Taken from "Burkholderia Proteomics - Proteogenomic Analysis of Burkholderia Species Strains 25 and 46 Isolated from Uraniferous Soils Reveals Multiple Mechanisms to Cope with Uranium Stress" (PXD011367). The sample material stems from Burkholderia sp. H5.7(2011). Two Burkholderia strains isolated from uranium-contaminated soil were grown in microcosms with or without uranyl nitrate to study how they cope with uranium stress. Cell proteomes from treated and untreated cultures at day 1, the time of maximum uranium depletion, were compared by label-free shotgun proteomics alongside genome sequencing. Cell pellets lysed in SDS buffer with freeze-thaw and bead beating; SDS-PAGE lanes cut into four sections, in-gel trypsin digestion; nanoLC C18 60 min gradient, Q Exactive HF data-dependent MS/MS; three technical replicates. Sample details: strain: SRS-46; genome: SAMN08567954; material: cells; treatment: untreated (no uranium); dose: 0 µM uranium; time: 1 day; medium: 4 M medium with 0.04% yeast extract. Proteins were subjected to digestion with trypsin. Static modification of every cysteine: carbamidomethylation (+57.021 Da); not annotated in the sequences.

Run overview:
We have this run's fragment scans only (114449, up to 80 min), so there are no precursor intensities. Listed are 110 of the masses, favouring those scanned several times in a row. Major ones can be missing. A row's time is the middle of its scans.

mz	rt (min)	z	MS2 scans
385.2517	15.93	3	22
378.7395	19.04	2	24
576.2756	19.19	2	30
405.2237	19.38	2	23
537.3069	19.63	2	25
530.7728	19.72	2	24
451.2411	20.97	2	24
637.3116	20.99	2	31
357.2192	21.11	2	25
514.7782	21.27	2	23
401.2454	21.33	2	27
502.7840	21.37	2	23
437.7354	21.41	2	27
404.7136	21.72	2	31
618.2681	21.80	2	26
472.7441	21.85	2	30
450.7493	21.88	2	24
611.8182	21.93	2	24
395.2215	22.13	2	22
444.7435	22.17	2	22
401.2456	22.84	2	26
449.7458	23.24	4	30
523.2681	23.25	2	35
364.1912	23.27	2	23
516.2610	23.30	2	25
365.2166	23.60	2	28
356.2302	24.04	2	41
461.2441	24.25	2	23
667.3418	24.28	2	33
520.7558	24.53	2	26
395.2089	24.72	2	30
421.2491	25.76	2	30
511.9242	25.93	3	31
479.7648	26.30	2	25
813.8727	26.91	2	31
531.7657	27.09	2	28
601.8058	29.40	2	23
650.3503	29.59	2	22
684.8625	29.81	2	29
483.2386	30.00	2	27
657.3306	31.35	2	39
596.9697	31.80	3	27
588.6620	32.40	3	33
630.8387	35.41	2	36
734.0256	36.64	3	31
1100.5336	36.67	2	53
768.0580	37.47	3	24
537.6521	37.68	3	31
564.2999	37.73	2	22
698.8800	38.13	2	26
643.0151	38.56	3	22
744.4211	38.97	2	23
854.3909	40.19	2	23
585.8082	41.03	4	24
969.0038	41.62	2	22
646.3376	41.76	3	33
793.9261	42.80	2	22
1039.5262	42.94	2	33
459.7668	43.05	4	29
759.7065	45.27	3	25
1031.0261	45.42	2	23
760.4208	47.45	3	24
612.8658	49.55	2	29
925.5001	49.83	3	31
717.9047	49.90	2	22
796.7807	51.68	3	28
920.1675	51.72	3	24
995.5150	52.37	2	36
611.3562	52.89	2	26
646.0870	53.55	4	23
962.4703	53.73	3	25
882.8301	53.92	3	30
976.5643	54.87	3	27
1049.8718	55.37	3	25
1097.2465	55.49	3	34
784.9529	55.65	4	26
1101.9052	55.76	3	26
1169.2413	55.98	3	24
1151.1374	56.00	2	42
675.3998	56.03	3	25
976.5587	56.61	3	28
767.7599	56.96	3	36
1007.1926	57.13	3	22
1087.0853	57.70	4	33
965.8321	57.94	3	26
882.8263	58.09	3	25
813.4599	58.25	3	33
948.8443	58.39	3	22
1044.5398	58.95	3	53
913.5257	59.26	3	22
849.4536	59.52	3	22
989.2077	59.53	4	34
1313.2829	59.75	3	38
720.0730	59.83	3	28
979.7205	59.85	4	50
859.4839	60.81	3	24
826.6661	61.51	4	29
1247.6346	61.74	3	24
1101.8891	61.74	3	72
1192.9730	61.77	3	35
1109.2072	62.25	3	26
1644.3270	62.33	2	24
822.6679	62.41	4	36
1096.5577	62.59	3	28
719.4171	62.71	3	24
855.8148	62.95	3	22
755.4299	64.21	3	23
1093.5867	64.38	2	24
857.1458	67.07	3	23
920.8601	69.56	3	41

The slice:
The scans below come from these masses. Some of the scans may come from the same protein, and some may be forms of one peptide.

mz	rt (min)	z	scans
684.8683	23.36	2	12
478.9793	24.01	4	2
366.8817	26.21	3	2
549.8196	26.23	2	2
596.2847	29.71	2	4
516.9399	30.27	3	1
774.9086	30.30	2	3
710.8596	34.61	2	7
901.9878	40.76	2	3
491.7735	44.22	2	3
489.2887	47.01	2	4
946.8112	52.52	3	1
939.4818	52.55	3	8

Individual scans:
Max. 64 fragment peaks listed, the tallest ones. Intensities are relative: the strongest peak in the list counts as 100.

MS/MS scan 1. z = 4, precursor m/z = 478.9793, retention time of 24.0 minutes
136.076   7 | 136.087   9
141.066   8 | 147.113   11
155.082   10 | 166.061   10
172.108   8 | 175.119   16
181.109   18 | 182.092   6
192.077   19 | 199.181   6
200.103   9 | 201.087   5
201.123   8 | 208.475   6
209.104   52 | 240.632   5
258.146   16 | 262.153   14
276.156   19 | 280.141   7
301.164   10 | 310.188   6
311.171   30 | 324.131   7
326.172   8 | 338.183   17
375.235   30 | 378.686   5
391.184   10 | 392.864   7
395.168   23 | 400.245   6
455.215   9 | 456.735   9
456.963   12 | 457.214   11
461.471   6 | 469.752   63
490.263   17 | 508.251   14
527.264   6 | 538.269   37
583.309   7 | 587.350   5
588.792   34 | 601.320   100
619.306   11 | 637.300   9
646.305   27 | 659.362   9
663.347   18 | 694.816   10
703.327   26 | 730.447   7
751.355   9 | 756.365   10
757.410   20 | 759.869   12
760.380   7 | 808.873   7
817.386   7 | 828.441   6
Peak annotations: 175.119 -> y1; 262.153 -> y2; 375.235 -> y3; 490.263 -> y4; 619.306 -> y5; 756.365 -> y6; 378.686 -> y6 2+; 456.735 -> y7 2+; 538.269 -> y8 2+; 588.792 -> y9 2+; 392.864 -> y9 3+; 646.305 -> y10 2+; 703.327 -> y11 2+; 759.869 -> y12 2+; 817.386 -> y13 2+; 209.104 -> b2; 280.141 -> b3; 395.168 -> b4; 508.251 -> b5; 637.300 -> y10-H2O 2+; 694.816 -> y11-NH3 2+; 751.355 -> y12-NH3 2+; 808.873 -> y13-NH3 2+; 181.109 -> a2; 201.123 -> internal IS; 324.131 -> internal HAD; 136.076 -> imm Y
Best match: AHADLNDTYRHEDISR 0.99
Protein: Thiaminase-2/PQQC domain-containing protein (WJ35_21695, A0A1B4LPC6, Burkholderia ubonensis)

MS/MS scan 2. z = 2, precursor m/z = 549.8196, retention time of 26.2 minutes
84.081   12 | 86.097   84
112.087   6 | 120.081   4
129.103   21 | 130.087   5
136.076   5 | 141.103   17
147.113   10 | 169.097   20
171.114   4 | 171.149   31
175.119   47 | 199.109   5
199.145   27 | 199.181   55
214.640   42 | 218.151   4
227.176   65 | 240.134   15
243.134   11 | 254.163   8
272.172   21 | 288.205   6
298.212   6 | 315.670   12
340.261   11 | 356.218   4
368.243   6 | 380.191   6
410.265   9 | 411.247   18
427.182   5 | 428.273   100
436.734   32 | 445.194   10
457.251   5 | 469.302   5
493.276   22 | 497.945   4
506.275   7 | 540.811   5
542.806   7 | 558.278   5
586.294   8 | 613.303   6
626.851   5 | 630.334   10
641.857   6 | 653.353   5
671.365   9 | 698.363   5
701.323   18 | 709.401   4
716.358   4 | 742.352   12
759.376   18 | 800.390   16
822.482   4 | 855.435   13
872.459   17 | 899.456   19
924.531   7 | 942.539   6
Peak annotations: 175.119 -> y1; 428.273 -> y3; 630.334 -> y5; 315.670 -> y5 2+; 759.376 -> y6; 380.191 -> y6 2+; 872.459 -> y7; 436.734 -> y7 2+; 493.276 -> y8 2+; 227.176 -> b2; 340.261 -> b3; 469.302 -> b4; 671.365 -> b6; 410.265 -> y3-H2O; 411.247 -> y3-NH3; 613.303 -> y5-NH3; 742.352 -> y6-NH3; 855.435 -> y7-NH3; 653.353 -> b6-H2O; 199.181 -> a2; 540.811 -> p-H2O 2+; 243.134 -> internal IE; 254.163 -> internal PR; 356.218 -> internal LIE; 445.194 -> internal IESD; 86.097 -> imm L/I; 112.087 -> imm R-NH3
Best match: LLIESDPRR 0.99
Protein: Thiaminase-2/PQQC domain-containing protein (WJ35_21695, A0A1B4LPC6, Burkholderia ubonensis)

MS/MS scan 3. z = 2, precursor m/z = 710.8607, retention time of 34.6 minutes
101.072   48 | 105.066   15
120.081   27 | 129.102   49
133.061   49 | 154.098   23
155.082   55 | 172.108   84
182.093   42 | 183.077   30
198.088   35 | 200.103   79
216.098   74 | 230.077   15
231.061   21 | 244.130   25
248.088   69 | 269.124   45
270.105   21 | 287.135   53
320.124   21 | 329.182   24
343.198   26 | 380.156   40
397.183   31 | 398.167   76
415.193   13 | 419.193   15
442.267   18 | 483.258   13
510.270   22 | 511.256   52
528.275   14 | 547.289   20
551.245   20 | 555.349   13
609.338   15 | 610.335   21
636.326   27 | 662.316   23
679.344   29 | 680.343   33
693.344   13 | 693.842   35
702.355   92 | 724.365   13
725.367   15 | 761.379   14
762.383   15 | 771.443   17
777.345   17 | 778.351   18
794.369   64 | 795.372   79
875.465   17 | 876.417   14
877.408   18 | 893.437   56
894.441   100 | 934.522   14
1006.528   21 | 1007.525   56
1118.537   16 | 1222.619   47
Peak annotations: 133.061 -> y1; 248.088 -> y2; 551.245 -> y5; 679.344 -> y6; 794.369 -> y7; 893.437 -> y8; 1006.528 -> y9; 200.103 -> b2; 287.135 -> b3; 415.193 -> b4; 528.275 -> b5; 230.077 -> y2-H2O; 231.061 -> y2-NH3; 662.316 -> y6-NH3; 777.345 -> y7-NH3; 876.417 -> y8-NH3; 182.093 -> b2-H2O; 183.077 -> b2-NH3; 269.124 -> b3-H2O; 270.105 -> b3-NH3; 397.183 -> b4-H2O; 398.167 -> b4-NH3; 510.270 -> b5-H2O; 511.256 -> b5-NH3; 609.338 -> b6-H2O; 724.365 -> b7-H2O; 636.326 -> b12-NH3 2+; 101.072 -> a1; 172.108 -> a2; 198.088 -> internal SQ-H2O; 216.098 -> internal SQ; 244.130 -> internal DK; 320.124 -> internal GFD; 329.182 -> internal SQL; 343.198 -> internal VDK; 419.193 -> internal VGFD; 442.267 -> internal VDKV; 120.081 -> imm F
Best match: QASQLVDKVGFDN 0.99
Protein: Iron ABC transporter substrate-binding protein (BW685_02810, A0A1R1JI02, Burkholderia ubonensis)

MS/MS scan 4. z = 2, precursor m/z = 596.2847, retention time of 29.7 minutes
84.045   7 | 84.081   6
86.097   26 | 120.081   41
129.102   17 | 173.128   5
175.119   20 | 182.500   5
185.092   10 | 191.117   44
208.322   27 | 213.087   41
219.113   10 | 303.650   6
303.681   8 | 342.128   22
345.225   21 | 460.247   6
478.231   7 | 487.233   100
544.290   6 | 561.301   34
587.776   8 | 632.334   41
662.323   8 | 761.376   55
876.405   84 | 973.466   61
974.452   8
Peak annotations: 175.119 -> y1; 345.225 -> y3; 460.247 -> y4; 561.301 -> y5; 632.334 -> y6; 761.376 -> y7; 876.405 -> y8; 973.466 -> y9; 487.233 -> y9 2+; 219.113 -> b2; 478.231 -> y9-H2O 2+; 191.117 -> a2; 587.776 -> p-NH3 2+; 185.092 -> internal PD-CO; 213.087 -> internal PD; 342.128 -> internal PDE; 84.045 -> imm E-H2O; 120.081 -> imm F
Best match: FAPDEATDVAR 0.99
Protein: Thiaminase-2/PQQC domain-containing protein (WJ35_21695, A0A1B4LPC6, Burkholderia ubonensis)

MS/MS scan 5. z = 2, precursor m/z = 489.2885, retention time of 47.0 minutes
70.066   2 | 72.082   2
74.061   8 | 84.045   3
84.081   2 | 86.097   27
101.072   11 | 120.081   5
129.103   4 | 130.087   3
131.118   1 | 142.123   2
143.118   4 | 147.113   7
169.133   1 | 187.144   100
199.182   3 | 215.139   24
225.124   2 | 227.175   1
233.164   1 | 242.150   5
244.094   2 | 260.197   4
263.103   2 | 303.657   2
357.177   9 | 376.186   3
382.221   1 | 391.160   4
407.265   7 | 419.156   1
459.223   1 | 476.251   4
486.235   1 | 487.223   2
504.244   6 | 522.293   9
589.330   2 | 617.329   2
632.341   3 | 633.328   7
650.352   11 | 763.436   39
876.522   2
Peak annotations: 147.113 -> y1; 260.197 -> y2; 407.265 -> y3; 522.293 -> y4; 650.352 -> y5; 763.436 -> y6; 382.221 -> y6 2+; 876.522 -> y7; 215.139 -> b2; 129.103 -> y1-H2O; 130.087 -> y1-NH3; 632.341 -> y5-H2O; 633.328 -> y5-NH3; 74.061 -> a1; 187.144 -> a2; 199.182 -> internal LL-CO; 227.175 -> internal LL; 242.150 -> internal LQ; 244.094 -> internal QD; 263.103 -> internal DF; 357.177 -> internal LQD; 376.186 -> internal DFL; 391.160 -> internal QDF; 504.244 -> internal LQDF; 84.045 -> imm Q-NH3; 84.081 -> imm K-NH3; 86.097 -> imm L/I; 101.072 -> imm Q; 120.081 -> imm F
Best match: TLLQDFLK 0.99
Protein: Thiaminase-2/PQQC domain-containing protein (WJ35_21695, A0A1B4LPC6, Burkholderia ubonensis)

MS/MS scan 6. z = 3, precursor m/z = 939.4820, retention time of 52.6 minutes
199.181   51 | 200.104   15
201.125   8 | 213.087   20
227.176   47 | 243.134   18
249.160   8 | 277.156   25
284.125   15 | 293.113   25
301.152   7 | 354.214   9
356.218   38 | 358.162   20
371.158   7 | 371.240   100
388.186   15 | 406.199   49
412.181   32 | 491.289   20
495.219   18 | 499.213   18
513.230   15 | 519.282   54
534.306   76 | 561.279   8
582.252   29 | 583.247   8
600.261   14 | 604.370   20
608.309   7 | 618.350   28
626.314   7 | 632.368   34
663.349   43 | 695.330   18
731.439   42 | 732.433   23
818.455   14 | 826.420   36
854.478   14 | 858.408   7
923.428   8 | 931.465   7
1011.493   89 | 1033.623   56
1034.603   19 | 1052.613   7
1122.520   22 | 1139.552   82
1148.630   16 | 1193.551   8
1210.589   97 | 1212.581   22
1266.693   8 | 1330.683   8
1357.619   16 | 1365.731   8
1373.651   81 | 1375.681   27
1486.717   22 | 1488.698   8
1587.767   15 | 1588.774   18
Peak annotations: 371.240 -> y3; 534.306 -> y4; 663.349 -> y5; 826.420 -> y6; 1011.493 -> y8; 1139.552 -> y9; 1210.589 -> y10; 1373.651 -> y11; 1486.717 -> y12; 1587.767 -> y13; 227.176 -> b2; 356.218 -> b3; 519.282 -> b4; 632.368 -> b5; 731.439 -> b6; 818.455 -> b7; 1330.683 -> b12; 354.214 -> y3-NH3; 923.428 -> y7-NH3; 1122.520 -> y9-NH3; 561.279 -> y9-H2O 2+; 1193.551 -> y10-NH3; 199.181 -> a2; 491.289 -> a4; 604.370 -> a5; 200.104 -> internal AQ; 213.087 -> internal PD; 243.134 -> internal LE; 249.160 -> internal YL-CO; 277.156 -> internal YL; 284.125 -> internal PDA; 293.113 -> internal EY; 301.152 -> internal AQT; 371.158 -> internal SPDA; 388.186 -> internal LEY-H2O; 406.199 -> internal LEY; 412.181 -> internal PDAQ; 513.230 -> internal PDAQT; 626.314 -> internal PDAQTL; 1588.774 -> y13 iso1
Best match: LLEYLVSPDAQTLYAQANYEYPVR 0.99
Protein: Iron ABC transporter substrate-binding protein (BW685_02810, A0A1R1JI02, Burkholderia ubonensis)

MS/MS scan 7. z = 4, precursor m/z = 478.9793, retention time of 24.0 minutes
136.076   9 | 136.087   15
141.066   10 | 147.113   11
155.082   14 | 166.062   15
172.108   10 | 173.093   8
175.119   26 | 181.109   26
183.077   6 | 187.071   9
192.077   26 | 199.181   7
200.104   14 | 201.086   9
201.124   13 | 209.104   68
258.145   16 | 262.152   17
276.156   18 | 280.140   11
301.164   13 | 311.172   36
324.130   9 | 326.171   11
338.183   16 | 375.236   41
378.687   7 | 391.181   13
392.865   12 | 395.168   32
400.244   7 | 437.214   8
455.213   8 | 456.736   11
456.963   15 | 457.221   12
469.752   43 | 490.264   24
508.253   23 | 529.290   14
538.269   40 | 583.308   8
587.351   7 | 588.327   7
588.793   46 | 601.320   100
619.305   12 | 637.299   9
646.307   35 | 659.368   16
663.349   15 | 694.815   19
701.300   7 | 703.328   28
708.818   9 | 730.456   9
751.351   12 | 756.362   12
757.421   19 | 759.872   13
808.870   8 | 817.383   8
Same precursor as scan 1 and at about the same time. The peaks in common include scan 1's y7 2+, y8 2+, y9 2+, y9 3+, y10 2+, y11 2+, y12 2+ and y13 2+.
Peak annotations: 175.119 -> y1; 262.152 -> y2; 375.236 -> y3; 490.264 -> y4; 619.305 -> y5; 756.362 -> y6; 378.687 -> y6 2+; 456.736 -> y7 2+; 538.269 -> y8 2+; 588.793 -> y9 2+; 392.865 -> y9 3+; 646.307 -> y10 2+; 703.328 -> y11 2+; 759.872 -> y12 2+; 817.383 -> y13 2+; 209.104 -> b2; 280.140 -> b3; 395.168 -> b4; 508.253 -> b5; 637.299 -> y10-H2O 2+; 694.815 -> y11-NH3 2+; 751.351 -> y12-NH3 2+; 808.870 -> y13-NH3 2+; 181.109 -> a2; 187.071 -> internal AD; 201.124 -> internal IS; 324.130 -> internal HAD; 437.214 -> internal HADL; 136.076 -> imm Y
Best match: AHADLNDTYRHEDISR 0.99
Protein: Thiaminase-2/PQQC domain-containing protein (WJ35_21695, A0A1B4LPC6, Burkholderia ubonensis)

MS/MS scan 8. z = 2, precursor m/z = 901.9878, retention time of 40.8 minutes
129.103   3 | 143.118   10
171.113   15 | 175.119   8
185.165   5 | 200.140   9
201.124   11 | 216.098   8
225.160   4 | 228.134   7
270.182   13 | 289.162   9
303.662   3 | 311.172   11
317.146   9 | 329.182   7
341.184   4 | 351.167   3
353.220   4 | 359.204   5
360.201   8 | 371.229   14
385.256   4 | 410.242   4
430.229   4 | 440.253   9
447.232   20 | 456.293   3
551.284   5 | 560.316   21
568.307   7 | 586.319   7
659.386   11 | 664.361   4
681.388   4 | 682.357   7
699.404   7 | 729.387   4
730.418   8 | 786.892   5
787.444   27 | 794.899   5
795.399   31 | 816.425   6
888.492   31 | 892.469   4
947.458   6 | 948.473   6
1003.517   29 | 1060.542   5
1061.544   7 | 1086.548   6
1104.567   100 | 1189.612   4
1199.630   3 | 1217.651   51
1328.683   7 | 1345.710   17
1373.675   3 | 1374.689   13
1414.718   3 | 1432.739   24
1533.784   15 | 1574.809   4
Peak annotations: no ion series assigned
Best match: unknown

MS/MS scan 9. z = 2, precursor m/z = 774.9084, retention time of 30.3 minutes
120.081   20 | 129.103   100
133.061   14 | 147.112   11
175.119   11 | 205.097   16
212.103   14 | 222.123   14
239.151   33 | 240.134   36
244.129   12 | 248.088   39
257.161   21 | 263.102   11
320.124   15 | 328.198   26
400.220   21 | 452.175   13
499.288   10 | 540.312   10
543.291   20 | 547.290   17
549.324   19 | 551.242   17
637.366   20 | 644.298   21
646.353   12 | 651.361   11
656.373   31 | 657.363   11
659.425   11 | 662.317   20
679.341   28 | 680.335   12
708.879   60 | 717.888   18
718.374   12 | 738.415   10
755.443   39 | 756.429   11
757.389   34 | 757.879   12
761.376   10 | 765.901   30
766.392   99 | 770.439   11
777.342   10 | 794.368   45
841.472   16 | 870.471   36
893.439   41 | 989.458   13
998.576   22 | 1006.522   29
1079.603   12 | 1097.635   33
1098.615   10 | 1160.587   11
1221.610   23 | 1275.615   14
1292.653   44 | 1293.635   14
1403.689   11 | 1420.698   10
Against scan 3, the neutral mass is about 128.10 Da heavier. The peaks in common include scan 3's y1, y2, y5, y6, y7, y8 and y9. Shifted by that mass: scan 3's b2 to 328.198 (b3 here), b4 to 543.291 (b5 here), b5 to 656.373 (b6 here).
Peak annotations: 133.061 -> y1; 248.088 -> y2; 452.175 -> y4; 551.242 -> y5; 679.341 -> y6; 794.368 -> y7; 893.439 -> y8; 1006.522 -> y9; 1221.610 -> y11; 1292.653 -> y12; 1420.698 -> y13; 257.161 -> b2; 328.198 -> b3; 543.291 -> b5; 656.373 -> b6; 755.443 -> b7; 870.471 -> b8; 1097.635 -> b10; 549.324 -> b10 2+; 651.361 -> b12 2+; 708.879 -> b13 2+; 662.317 -> y6-NH3; 777.342 -> y7-NH3; 1275.615 -> y12-NH3; 1403.689 -> y13-NH3; 239.151 -> b2-H2O; 240.134 -> b2-NH3; 738.415 -> b7-NH3; 540.312 -> b10-H2O 2+; 765.901 -> p-H2O 2+; 766.392 -> p-NH3 2+; 205.097 -> internal GF; 244.129 -> internal DK; 263.102 -> internal FD; 320.124 -> internal GFD; 400.220 -> internal ASQL; 120.081 -> imm F
Best match: KQASQLVDKVGFDN 0.99
Protein: Iron ABC transporter substrate-binding protein (BW685_02810, A0A1R1JI02, Burkholderia ubonensis)

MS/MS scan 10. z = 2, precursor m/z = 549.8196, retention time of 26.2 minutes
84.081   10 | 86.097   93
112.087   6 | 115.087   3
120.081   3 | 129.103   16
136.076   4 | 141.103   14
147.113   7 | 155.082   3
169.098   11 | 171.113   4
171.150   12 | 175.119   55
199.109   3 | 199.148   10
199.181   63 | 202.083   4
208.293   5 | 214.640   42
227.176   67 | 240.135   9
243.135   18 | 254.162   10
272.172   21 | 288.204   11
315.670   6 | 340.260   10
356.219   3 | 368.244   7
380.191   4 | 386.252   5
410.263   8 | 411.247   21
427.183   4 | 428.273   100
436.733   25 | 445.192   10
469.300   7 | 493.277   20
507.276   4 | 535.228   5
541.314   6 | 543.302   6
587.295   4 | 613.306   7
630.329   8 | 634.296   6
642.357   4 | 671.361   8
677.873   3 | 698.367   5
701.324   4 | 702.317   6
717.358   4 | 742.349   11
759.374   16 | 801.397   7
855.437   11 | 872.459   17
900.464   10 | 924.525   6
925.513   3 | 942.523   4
Same precursor as scan 2 and at about the same time. Recurring here: scan 2's y3, y5, y5 2+, y6, y6 2+, y7, y7 2+ and y8 2+.
Peak annotations: 175.119 -> y1; 428.273 -> y3; 543.302 -> y4; 630.329 -> y5; 315.670 -> y5 2+; 759.374 -> y6; 380.191 -> y6 2+; 872.459 -> y7; 436.733 -> y7 2+; 493.277 -> y8 2+; 227.176 -> b2; 340.260 -> b3; 469.300 -> b4; 671.361 -> b6; 410.263 -> y3-H2O; 411.247 -> y3-NH3; 613.306 -> y5-NH3; 742.349 -> y6-NH3; 855.437 -> y7-NH3; 199.181 -> a2; 243.135 -> internal IE; 254.162 -> internal PR; 356.219 -> internal LIE; 445.192 -> internal IESD; 86.097 -> imm L/I; 112.087 -> imm R-NH3
Best match: LLIESDPRR 0.99
Protein: Thiaminase-2/PQQC domain-containing protein (WJ35_21695, A0A1B4LPC6, Burkholderia ubonensis)

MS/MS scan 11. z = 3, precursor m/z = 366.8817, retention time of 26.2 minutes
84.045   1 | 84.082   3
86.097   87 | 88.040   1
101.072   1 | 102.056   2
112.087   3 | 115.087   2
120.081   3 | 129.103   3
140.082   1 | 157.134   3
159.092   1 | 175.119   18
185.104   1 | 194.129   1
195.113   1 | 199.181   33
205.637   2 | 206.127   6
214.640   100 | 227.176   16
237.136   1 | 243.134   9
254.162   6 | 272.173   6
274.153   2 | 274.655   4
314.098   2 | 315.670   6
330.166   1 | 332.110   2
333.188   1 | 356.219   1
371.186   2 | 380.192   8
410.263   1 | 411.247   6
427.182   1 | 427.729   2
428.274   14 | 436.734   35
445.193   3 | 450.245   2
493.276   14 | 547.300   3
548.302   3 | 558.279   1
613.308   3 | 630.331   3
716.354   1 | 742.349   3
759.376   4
The same neutral mass as scan 2, in a different charge state and at about the same time. The peaks in common include that scan's y1, y3, y5, y5 2+, y6, y6 2+, y7 2+ and y8 2+.
Peak annotations: 175.119 -> y1; 428.274 -> y3; 214.640 -> y3 2+; 630.331 -> y5; 315.670 -> y5 2+; 759.376 -> y6; 380.192 -> y6 2+; 436.734 -> y7 2+; 493.276 -> y8 2+; 227.176 -> b2; 410.263 -> y3-H2O; 411.247 -> y3-NH3; 206.127 -> y3-NH3 2+; 613.308 -> y5-NH3; 742.349 -> y6-NH3; 371.186 -> y6-H2O 2+; 427.729 -> y7-H2O 2+; 199.181 -> a2; 243.134 -> internal IE; 254.162 -> internal PR; 314.098 -> internal ESD-H2O; 330.166 -> internal IES; 332.110 -> internal ESD; 356.219 -> internal LIE; 445.193 -> internal IESD; 84.045 -> imm E-H2O; 86.097 -> imm L/I; 88.040 -> imm D; 102.056 -> imm E; 112.087 -> imm R-NH3
Best match: LLIESDPRR 0.99
Protein: Thiaminase-2/PQQC domain-containing protein (WJ35_21695, A0A1B4LPC6, Burkholderia ubonensis)

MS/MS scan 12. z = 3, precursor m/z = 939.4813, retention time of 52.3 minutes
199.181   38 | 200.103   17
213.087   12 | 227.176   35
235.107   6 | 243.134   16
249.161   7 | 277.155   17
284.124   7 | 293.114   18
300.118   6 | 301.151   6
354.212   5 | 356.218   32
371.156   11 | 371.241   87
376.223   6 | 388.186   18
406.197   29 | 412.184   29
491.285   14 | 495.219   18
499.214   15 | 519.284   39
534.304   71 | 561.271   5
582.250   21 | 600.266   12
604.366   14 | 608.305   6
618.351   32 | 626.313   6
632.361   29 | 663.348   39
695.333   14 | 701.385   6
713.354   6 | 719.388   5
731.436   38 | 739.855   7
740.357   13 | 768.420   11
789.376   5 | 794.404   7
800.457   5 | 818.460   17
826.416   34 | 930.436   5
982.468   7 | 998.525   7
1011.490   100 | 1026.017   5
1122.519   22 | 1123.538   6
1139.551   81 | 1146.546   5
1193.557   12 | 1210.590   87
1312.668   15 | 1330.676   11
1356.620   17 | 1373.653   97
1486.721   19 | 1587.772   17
The same precursor as scan 6 and at about the same time. Recurring here: that scan's y5, y6, y8, y9, y10, y11, y12 and y13.
Peak annotations: 371.241 -> y3; 534.304 -> y4; 663.348 -> y5; 826.416 -> y6; 1011.490 -> y8; 1139.551 -> y9; 1210.590 -> y10; 1373.653 -> y11; 1486.721 -> y12; 1587.772 -> y13; 794.404 -> y13 2+; 227.176 -> b2; 356.218 -> b3; 519.284 -> b4; 632.361 -> b5; 731.436 -> b6; 818.460 -> b7; 1330.676 -> b12; 354.212 -> y3-NH3; 1122.519 -> y9-NH3; 561.271 -> y9-H2O 2+; 1193.557 -> y10-NH3; 1356.620 -> y11-NH3; 800.457 -> b7-H2O; 1312.668 -> b12-H2O; 199.181 -> a2; 491.285 -> a4; 200.103 -> internal AQ; 213.087 -> internal PD; 235.107 -> internal YA; 243.134 -> internal LE; 249.161 -> internal YL-CO; 277.155 -> internal YL; 284.124 -> internal PDA; 293.114 -> internal EY; 300.118 -> internal SPD; 301.151 -> internal AQT; 371.156 -> internal SPDA; 376.223 -> internal YLV; 388.186 -> internal LEY-H2O; 406.197 -> internal LEY; 412.184 -> internal PDAQ; 626.313 -> internal PDAQTL
Best match: LLEYLVSPDAQTLYAQANYEYPVR 0.99
Protein: Iron ABC transporter substrate-binding protein (BW685_02810, A0A1R1JI02, Burkholderia ubonensis)

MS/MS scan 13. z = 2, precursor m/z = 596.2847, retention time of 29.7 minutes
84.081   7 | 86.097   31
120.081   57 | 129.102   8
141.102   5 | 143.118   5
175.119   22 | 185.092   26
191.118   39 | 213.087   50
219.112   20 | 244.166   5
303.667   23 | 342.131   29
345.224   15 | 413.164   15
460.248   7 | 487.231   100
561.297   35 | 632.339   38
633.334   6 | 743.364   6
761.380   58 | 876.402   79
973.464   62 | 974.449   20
The same precursor as scan 4 and at about the same time. Recurring here: scan 4's y3, y4, y5, y6, y7, y8, y9 and y9 2+.
Peak annotations: 175.119 -> y1; 345.224 -> y3; 460.248 -> y4; 561.297 -> y5; 632.339 -> y6; 761.380 -> y7; 876.402 -> y8; 973.464 -> y9; 487.231 -> y9 2+; 219.112 -> b2; 743.364 -> y7-H2O; 191.118 -> a2; 185.092 -> internal PD-CO; 213.087 -> internal PD; 342.131 -> internal PDE; 413.164 -> internal APDE; 120.081 -> imm F
Best match: FAPDEATDVAR 0.99
Protein: Thiaminase-2/PQQC domain-containing protein (WJ35_21695, A0A1B4LPC6, Burkholderia ubonensis)

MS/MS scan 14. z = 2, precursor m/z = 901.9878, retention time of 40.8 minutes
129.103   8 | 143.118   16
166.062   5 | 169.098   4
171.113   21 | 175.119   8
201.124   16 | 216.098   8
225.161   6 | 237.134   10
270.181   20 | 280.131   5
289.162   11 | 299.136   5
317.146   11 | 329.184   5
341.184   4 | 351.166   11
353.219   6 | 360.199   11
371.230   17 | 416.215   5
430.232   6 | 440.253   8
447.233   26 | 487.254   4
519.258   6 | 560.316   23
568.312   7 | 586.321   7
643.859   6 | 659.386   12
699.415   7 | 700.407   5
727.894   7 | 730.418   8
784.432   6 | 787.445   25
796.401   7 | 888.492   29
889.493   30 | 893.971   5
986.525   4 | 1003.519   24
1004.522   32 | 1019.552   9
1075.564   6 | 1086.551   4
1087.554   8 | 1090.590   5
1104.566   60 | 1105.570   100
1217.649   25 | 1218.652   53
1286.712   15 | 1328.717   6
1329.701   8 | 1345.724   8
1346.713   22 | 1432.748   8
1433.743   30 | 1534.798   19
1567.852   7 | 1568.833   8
Peak annotations: no ion series assigned
Best match: unidentified

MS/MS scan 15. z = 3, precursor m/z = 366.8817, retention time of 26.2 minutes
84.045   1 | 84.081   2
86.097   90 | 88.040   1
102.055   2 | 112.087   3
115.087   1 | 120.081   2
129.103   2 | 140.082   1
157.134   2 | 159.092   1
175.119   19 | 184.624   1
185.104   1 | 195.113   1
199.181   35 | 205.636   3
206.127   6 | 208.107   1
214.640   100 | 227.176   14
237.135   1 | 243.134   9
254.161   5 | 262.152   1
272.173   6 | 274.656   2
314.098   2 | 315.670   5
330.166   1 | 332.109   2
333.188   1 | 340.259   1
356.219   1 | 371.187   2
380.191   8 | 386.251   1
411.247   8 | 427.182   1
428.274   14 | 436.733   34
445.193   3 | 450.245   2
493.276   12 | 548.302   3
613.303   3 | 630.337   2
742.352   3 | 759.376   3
The same precursor as scan 11 and at about the same time. The peaks in common include scan 11's y3, y3 2+, y5, y5 2+, y6, y6 2+, y7 2+ and y8 2+.
Peak annotations: 175.119 -> y1; 428.274 -> y3; 214.640 -> y3 2+; 630.337 -> y5; 315.670 -> y5 2+; 759.376 -> y6; 380.191 -> y6 2+; 436.733 -> y7 2+; 493.276 -> y8 2+; 227.176 -> b2; 340.259 -> b3; 411.247 -> y3-NH3; 206.127 -> y3-NH3 2+; 613.303 -> y5-NH3; 742.352 -> y6-NH3; 371.187 -> y6-H2O 2+; 199.181 -> a2; 243.134 -> internal IE; 254.161 -> internal PR; 314.098 -> internal ESD-H2O; 330.166 -> internal IES; 332.109 -> internal ESD; 356.219 -> internal LIE; 445.193 -> internal IESD; 84.045 -> imm E-H2O; 86.097 -> imm L/I; 88.040 -> imm D; 102.055 -> imm E; 112.087 -> imm R-NH3
Best match: LLIESDPRR 0.99
Protein: Thiaminase-2/PQQC domain-containing protein (WJ35_21695, A0A1B4LPC6, Burkholderia ubonensis)

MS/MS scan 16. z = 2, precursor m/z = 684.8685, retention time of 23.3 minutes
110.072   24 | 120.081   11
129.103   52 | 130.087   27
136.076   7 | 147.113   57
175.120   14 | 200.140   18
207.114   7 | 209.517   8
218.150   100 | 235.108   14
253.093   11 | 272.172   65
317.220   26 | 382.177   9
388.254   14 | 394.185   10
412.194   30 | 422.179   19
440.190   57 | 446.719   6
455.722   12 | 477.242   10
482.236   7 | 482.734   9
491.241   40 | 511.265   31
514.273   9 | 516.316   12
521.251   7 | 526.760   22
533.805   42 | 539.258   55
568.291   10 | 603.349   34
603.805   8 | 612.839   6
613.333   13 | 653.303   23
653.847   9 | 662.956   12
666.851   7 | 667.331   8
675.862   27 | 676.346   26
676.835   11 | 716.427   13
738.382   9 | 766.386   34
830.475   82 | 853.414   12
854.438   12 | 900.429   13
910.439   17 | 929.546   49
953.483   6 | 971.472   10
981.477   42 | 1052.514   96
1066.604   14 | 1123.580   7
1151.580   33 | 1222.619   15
Peak annotations: 147.113 -> y1; 218.150 -> y2; 317.220 -> y3; 388.254 -> y4; 516.316 -> y6; 603.349 -> y7; 716.427 -> y8; 830.475 -> y9; 929.546 -> y10; 1066.604 -> y11; 533.805 -> y11 2+; 612.839 -> y13 2+; 440.190 -> b5; 539.258 -> b6; 653.303 -> b7; 766.386 -> b8; 853.414 -> b9; 910.439 -> b10; 455.722 -> b10 2+; 981.477 -> b11; 491.241 -> b11 2+; 1052.514 -> b12; 526.760 -> b12 2+; 1151.580 -> b13; 1222.619 -> b14; 129.103 -> y1-H2O; 130.087 -> y1-NH3; 200.140 -> y2-H2O; 422.179 -> b5-H2O; 521.251 -> b6-H2O; 446.719 -> b10-H2O 2+; 482.236 -> b11-H2O 2+; 482.734 -> b11-NH3 2+; 412.194 -> a5; 511.265 -> a6; 953.483 -> a11; 1123.580 -> a13; 675.862 -> p-H2O 2+; 110.072 -> imm H
Best match: SGGTHVNISGAAVAK 0.99
Protein: Iron ABC transporter substrate-binding protein (BW685_02810, A0A1R1JI02, Burkholderia ubonensis)

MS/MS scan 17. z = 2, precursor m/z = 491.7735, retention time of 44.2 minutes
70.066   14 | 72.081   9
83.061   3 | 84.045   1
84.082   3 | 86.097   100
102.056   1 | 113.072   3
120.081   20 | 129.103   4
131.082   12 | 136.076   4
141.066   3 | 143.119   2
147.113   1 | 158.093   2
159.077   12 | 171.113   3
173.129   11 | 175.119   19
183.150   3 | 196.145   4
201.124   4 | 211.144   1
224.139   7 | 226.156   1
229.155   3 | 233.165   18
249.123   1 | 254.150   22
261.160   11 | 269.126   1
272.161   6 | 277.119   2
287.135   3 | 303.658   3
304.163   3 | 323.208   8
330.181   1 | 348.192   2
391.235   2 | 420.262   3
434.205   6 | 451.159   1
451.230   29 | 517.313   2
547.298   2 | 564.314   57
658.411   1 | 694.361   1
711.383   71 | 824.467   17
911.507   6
Peak annotations: 175.119 -> y1; 304.163 -> y2; 451.230 -> y3; 564.314 -> y4; 711.383 -> y5; 824.467 -> y6; 911.507 -> y7; 159.077 -> b2; 272.161 -> b3; 158.093 -> y1-NH3; 287.135 -> y2-NH3; 434.205 -> y3-NH3; 694.361 -> y5-NH3; 141.066 -> b2-H2O; 254.150 -> b3-H2O; 131.082 -> a2; 173.129 -> internal SL-CO; 201.124 -> internal SL; 233.165 -> internal LF-CO; 249.123 -> internal FE-CO; 261.160 -> internal LF; 277.119 -> internal FE; 330.181 -> internal SLF-H2O; 348.192 -> internal SLF; 84.045 -> imm E-H2O; 86.097 -> imm L/I; 102.056 -> imm E; 120.081 -> imm F
Best match: ASLFLFER 0.99
Protein: Thiaminase-2/PQQC domain-containing protein (WJ35_21695, A0A1B4LPC6, Burkholderia ubonensis)

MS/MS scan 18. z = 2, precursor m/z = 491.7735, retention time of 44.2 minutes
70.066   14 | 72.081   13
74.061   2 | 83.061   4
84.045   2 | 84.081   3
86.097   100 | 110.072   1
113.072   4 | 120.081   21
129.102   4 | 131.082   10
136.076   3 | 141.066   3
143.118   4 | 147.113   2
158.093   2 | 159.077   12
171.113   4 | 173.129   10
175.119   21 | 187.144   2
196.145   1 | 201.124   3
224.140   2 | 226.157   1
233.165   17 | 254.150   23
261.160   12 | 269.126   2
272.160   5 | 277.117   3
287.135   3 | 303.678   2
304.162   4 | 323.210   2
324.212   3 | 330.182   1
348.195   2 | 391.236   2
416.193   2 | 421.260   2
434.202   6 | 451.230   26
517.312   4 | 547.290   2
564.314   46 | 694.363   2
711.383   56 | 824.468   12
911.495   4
Same precursor as scan 17 and at about the same time. The peaks in common include scan 17's b3, y1, y2, y3, y4, y5, y6 and y7.
Peak annotations: 175.119 -> y1; 304.162 -> y2; 451.230 -> y3; 564.314 -> y4; 711.383 -> y5; 824.468 -> y6; 911.495 -> y7; 159.077 -> b2; 272.160 -> b3; 158.093 -> y1-NH3; 287.135 -> y2-NH3; 434.202 -> y3-NH3; 547.290 -> y4-NH3; 694.363 -> y5-NH3; 141.066 -> b2-H2O; 254.150 -> b3-H2O; 131.082 -> a2; 173.129 -> internal SL-CO; 201.124 -> internal SL; 233.165 -> internal LF-CO; 261.160 -> internal LF; 277.117 -> internal FE; 330.182 -> internal SLF-H2O; 348.195 -> internal SLF; 84.045 -> imm E-H2O; 86.097 -> imm L/I; 120.081 -> imm F
Best match: ASLFLFER 0.99
Protein: Thiaminase-2/PQQC domain-containing protein (WJ35_21695, A0A1B4LPC6, Burkholderia ubonensis)

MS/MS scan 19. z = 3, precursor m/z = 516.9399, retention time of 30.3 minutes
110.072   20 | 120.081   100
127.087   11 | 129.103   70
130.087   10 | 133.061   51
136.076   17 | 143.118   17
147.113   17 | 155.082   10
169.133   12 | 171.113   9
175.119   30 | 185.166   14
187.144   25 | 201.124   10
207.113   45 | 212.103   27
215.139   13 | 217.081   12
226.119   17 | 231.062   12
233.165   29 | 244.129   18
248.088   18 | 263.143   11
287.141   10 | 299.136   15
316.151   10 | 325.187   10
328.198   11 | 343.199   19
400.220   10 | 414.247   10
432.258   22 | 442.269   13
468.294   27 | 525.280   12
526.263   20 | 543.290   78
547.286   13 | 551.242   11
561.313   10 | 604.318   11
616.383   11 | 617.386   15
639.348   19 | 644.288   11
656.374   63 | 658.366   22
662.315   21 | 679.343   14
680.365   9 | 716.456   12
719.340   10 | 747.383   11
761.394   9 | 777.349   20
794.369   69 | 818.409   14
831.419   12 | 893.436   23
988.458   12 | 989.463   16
The same neutral mass as scan 9, at another charge and at about the same time. The peaks in common include that scan's b5, b6, y1, y2, y5, y6, y7 and y8.
Peak annotations: 133.061 -> y1; 248.088 -> y2; 551.242 -> y5; 679.343 -> y6; 794.369 -> y7; 893.436 -> y8; 328.198 -> b3; 543.290 -> b5; 656.374 -> b6; 231.062 -> y2-NH3; 662.315 -> y6-NH3; 777.349 -> y7-NH3; 525.280 -> b5-H2O; 526.263 -> b5-NH3; 263.143 -> b5-H2O 2+; 639.348 -> b6-NH3; 244.129 -> internal DK; 343.199 -> internal VDK; 400.220 -> internal ASQL; 432.258 -> internal KVGF; 442.269 -> internal VDKV; 120.081 -> imm F
Best match: KQASQLVDKVGFDN 0.99
Protein: Iron ABC transporter substrate-binding protein (BW685_02810, A0A1R1JI02, Burkholderia ubonensis)

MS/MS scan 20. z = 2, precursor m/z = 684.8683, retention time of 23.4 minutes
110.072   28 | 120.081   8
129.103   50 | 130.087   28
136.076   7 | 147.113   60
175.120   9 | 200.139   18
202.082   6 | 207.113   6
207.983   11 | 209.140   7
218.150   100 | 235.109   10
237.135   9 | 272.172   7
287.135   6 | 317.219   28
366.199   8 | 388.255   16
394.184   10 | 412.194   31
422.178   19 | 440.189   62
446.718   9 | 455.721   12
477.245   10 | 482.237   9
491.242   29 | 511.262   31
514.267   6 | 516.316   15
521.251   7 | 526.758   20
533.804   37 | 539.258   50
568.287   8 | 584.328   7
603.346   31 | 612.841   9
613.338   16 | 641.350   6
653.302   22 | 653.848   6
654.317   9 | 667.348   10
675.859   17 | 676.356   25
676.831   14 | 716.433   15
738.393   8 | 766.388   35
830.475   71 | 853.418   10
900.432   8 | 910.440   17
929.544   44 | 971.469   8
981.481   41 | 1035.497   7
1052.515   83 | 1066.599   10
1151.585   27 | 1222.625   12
The same precursor as scan 16 and at about the same time. Recurring here: scan 16's y6, y7, y8, y9, y10, y11, y11 2+ and y13 2+.
Peak annotations: 147.113 -> y1; 218.150 -> y2; 317.219 -> y3; 388.255 -> y4; 516.316 -> y6; 603.346 -> y7; 716.433 -> y8; 830.475 -> y9; 929.544 -> y10; 1066.599 -> y11; 533.804 -> y11 2+; 584.328 -> y12 2+; 612.841 -> y13 2+; 641.350 -> y14 2+; 202.082 -> b3; 440.189 -> b5; 539.258 -> b6; 653.302 -> b7; 766.388 -> b8; 853.418 -> b9; 910.440 -> b10; 455.721 -> b10 2+; 981.481 -> b11; 491.242 -> b11 2+; 1052.515 -> b12; 526.758 -> b12 2+; 1151.585 -> b13; 1222.625 -> b14; 129.103 -> y1-H2O; 130.087 -> y1-NH3; 200.139 -> y2-H2O; 422.178 -> b5-H2O; 521.251 -> b6-H2O; 446.718 -> b10-H2O 2+; 482.237 -> b11-H2O 2+; 1035.497 -> b12-NH3; 412.194 -> a5; 511.262 -> a6; 738.393 -> a8; 675.859 -> p-H2O 2+; 676.356 -> p-NH3 2+; 209.140 -> internal HV-CO; 237.135 -> internal HV; 287.135 -> internal SGAA; 110.072 -> imm H
Best match: SGGTHVNISGAAVAK 0.99
Protein: Iron ABC transporter substrate-binding protein (BW685_02810, A0A1R1JI02, Burkholderia ubonensis)

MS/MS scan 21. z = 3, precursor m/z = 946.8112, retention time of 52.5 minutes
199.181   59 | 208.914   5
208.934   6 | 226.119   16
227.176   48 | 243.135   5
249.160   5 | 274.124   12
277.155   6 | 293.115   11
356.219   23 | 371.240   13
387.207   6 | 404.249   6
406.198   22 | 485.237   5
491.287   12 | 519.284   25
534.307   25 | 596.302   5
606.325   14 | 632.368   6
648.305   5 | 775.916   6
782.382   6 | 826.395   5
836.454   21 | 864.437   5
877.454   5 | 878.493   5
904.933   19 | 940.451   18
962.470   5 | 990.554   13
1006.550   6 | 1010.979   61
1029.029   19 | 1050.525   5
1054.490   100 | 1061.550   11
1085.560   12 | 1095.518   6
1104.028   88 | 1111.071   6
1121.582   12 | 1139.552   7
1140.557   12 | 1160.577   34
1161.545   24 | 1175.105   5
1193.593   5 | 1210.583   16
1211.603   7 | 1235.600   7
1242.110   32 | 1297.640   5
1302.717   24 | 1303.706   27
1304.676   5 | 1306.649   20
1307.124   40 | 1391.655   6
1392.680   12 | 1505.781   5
Relative to scan 6, this peptide measures about 21.99 Da heavier. Shared peaks include scan 6's b2, b3, b4, b5, y3, y4, y9 and y10.
Peak annotations: 371.240 -> y3; 534.307 -> y4; 940.451 -> y7; 1139.552 -> y9; 1210.583 -> y10; 1010.979 -> y17 2+; 1054.490 -> y18 2+; 1104.028 -> y19 2+; 1160.577 -> y20 2+; 1242.110 -> y21 2+; 227.176 -> b2; 356.219 -> b3; 519.284 -> b4; 632.368 -> b5; 1095.518 -> y19-NH3 2+; 199.181 -> a2; 491.287 -> a4; 243.135 -> internal LE; 249.160 -> internal YL-CO; 277.155 -> internal YL; 293.115 -> internal EY; 406.198 -> internal LEY
Best match: LLEYLVSPDAQTLYAQANYEYPVR, carrying a sodium ion in place of a proton (+21.982 Da) at an undetermined site 0.90
Protein: Iron ABC transporter substrate-binding protein (BW685_02810, A0A1R1JI02, Burkholderia ubonensis)

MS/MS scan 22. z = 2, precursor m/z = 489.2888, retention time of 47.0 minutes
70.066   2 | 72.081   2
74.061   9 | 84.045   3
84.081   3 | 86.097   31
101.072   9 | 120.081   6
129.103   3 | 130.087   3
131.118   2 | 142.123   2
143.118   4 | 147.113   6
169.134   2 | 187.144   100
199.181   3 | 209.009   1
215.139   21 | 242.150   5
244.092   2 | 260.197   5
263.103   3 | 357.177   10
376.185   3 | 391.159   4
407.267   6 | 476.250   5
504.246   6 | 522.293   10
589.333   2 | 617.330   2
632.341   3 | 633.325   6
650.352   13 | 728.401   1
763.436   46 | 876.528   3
The same precursor as scan 5 and at about the same time. Recurring here: scan 5's b2, y1, y2, y3, y4, y5, y6 and y7.
Peak annotations: 147.113 -> y1; 260.197 -> y2; 407.267 -> y3; 522.293 -> y4; 650.352 -> y5; 763.436 -> y6; 876.528 -> y7; 215.139 -> b2; 129.103 -> y1-H2O; 130.087 -> y1-NH3; 632.341 -> y5-H2O; 633.325 -> y5-NH3; 74.061 -> a1; 187.144 -> a2; 242.150 -> internal LQ; 244.092 -> internal QD; 263.103 -> internal DF; 357.177 -> internal LQD; 376.185 -> internal DFL; 391.159 -> internal QDF; 504.246 -> internal LQDF; 84.045 -> imm Q-NH3; 84.081 -> imm K-NH3; 86.097 -> imm L/I; 101.072 -> imm Q; 120.081 -> imm F
Best match: TLLQDFLK 0.99
Protein: Thiaminase-2/PQQC domain-containing protein (WJ35_21695, A0A1B4LPC6, Burkholderia ubonensis)

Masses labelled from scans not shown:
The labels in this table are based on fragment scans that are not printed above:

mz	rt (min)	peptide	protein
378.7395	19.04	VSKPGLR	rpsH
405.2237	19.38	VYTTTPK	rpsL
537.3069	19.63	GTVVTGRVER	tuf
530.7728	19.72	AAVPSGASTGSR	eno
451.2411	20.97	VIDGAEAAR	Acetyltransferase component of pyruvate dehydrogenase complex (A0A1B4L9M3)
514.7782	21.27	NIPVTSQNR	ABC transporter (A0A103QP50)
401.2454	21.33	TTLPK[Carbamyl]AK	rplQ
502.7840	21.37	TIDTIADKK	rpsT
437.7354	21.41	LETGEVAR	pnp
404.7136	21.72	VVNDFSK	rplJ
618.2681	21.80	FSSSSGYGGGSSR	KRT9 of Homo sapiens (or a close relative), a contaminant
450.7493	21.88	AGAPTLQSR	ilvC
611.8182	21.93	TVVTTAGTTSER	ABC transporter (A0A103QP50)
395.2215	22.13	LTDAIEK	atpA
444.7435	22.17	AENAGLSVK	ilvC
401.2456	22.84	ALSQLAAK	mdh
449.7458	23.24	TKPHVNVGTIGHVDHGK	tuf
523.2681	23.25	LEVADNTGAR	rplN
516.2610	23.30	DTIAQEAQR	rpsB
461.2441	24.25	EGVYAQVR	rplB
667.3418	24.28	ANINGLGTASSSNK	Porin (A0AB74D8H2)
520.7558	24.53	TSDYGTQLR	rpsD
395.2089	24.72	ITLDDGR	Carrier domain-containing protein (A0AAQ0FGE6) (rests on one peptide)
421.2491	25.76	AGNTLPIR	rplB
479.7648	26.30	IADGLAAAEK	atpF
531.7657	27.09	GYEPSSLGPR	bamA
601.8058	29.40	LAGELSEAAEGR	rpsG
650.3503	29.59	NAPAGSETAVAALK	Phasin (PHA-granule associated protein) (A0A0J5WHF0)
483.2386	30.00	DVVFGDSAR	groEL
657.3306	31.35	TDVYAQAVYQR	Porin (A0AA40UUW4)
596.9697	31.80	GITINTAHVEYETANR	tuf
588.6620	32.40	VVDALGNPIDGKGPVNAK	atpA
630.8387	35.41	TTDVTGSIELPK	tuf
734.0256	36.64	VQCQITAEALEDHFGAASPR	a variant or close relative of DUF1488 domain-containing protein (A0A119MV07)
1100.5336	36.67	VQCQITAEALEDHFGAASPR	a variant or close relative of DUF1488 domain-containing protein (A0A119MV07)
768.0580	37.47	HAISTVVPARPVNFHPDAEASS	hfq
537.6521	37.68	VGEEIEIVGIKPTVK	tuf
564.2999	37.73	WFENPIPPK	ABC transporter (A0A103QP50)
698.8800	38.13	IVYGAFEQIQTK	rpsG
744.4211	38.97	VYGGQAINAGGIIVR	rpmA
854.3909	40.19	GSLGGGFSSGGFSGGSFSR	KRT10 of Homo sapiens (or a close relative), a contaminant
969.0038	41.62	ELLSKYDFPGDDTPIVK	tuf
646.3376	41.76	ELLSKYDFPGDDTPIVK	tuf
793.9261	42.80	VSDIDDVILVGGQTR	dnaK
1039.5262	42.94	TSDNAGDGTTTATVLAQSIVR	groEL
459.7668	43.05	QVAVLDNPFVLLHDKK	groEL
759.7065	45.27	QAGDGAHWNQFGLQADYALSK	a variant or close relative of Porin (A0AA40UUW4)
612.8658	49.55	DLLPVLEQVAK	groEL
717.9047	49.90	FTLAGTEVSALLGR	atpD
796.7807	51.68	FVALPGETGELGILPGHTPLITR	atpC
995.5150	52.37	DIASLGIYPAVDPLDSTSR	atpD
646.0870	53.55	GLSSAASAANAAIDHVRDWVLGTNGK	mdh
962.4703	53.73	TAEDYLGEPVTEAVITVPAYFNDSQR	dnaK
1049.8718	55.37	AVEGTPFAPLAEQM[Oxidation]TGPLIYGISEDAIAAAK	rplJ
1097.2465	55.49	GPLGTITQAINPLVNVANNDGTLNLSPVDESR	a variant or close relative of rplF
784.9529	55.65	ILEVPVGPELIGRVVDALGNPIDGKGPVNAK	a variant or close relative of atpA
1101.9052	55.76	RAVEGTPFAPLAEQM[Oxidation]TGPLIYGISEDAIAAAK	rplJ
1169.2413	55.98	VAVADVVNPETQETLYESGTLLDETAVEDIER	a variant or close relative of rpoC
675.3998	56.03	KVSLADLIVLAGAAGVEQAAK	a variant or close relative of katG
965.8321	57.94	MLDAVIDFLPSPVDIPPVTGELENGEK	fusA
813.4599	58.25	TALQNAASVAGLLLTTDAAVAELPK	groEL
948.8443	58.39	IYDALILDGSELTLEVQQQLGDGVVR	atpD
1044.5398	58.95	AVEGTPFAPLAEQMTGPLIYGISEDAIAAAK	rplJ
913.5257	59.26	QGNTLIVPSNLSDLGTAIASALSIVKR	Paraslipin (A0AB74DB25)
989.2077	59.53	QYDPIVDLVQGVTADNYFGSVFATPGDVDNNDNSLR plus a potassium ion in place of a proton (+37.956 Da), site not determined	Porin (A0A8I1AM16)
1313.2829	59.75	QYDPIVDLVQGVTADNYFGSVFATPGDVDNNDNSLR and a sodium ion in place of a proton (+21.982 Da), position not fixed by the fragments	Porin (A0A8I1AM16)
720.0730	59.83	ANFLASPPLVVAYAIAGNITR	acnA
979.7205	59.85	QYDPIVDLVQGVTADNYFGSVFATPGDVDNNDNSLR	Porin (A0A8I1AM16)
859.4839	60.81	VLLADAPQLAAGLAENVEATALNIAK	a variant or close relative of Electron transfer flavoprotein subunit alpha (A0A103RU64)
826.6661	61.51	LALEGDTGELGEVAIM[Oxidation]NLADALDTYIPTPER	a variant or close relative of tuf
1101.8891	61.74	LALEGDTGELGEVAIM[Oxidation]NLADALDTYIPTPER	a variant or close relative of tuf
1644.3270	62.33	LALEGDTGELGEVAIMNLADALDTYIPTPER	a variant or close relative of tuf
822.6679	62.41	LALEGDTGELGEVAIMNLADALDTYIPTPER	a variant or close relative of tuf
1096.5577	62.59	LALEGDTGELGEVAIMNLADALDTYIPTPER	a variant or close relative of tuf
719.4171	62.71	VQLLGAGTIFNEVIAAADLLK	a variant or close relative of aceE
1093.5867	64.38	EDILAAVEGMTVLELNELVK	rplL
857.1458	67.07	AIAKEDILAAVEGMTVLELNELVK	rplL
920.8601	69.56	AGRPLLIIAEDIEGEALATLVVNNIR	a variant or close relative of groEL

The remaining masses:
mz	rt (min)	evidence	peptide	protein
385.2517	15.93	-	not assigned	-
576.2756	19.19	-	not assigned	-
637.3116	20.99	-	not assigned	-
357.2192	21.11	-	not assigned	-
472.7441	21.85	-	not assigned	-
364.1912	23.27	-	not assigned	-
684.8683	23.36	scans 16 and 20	SGGTHVNISGAAVAK	Iron ABC transporter substrate-binding protein (A0A1R1JI02)
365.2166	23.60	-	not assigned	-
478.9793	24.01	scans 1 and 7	AHADLNDTYRHEDISR	Thiaminase-2/PQQC domain-containing protein (A0A1B4LPC6)
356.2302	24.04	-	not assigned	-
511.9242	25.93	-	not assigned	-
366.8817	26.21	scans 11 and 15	LLIESDPRR	Thiaminase-2/PQQC domain-containing protein (A0A1B4LPC6)
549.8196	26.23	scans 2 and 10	LLIESDPRR	Thiaminase-2/PQQC domain-containing protein (A0A1B4LPC6)
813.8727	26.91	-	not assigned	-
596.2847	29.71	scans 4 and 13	FAPDEATDVAR	Thiaminase-2/PQQC domain-containing protein (A0A1B4LPC6)
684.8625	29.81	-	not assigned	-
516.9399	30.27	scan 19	KQASQLVDKVGFDN	Iron ABC transporter substrate-binding protein (A0A1R1JI02)
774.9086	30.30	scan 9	KQASQLVDKVGFDN	Iron ABC transporter substrate-binding protein (A0A1R1JI02)
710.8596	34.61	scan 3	QASQLVDKVGFDN	Iron ABC transporter substrate-binding protein (A0A1R1JI02)
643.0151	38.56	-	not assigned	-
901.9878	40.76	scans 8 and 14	not assigned	-
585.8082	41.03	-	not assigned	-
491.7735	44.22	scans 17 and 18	ASLFLFER	Thiaminase-2/PQQC domain-containing protein (A0A1B4LPC6)
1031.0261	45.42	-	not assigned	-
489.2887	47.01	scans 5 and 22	TLLQDFLK	Thiaminase-2/PQQC domain-containing protein (A0A1B4LPC6)
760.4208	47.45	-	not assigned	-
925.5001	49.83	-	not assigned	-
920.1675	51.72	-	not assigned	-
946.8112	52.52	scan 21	LLEYLVSPDAQTLYAQANYEYPVR + a sodium ion in place of a proton (+21.982 Da) (site open)	Iron ABC transporter substrate-binding protein (A0A1R1JI02)
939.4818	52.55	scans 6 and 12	LLEYLVSPDAQTLYAQANYEYPVR	Iron ABC transporter substrate-binding protein (A0A1R1JI02)
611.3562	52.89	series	probably a PEG-type polymer or detergent, in a series 44.026 Da apart in neutral mass	-
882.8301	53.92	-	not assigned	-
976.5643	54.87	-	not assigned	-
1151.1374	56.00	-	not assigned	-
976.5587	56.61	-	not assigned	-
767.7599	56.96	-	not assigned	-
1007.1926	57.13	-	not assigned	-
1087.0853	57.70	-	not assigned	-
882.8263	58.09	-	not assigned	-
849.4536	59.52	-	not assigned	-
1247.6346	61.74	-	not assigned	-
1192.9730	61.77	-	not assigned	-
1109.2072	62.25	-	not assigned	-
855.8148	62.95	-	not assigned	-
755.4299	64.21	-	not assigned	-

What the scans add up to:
- Scans 1, 2, 4, 5, 7, 10, 11, 13, 15, 17, 18 and 22: 5 peptides of Thiaminase-2/PQQC domain-containing protein (WJ35_21695, A0A1B4LPC6, Burkholderia ubonensis). These scans cover residues 30-40, 78-86, 162-169, 221-228 and 256-271 of its 322 residues.
- Scans 3, 6, 9, 12, 16, 19, 20 and 21: 4 peptides of Iron ABC transporter substrate-binding protein (BW685_02810, A0A1R1JI02, Burkholderia ubonensis). These scans cover residues 256-270, 281-304 and 334-347 of its 347 residues.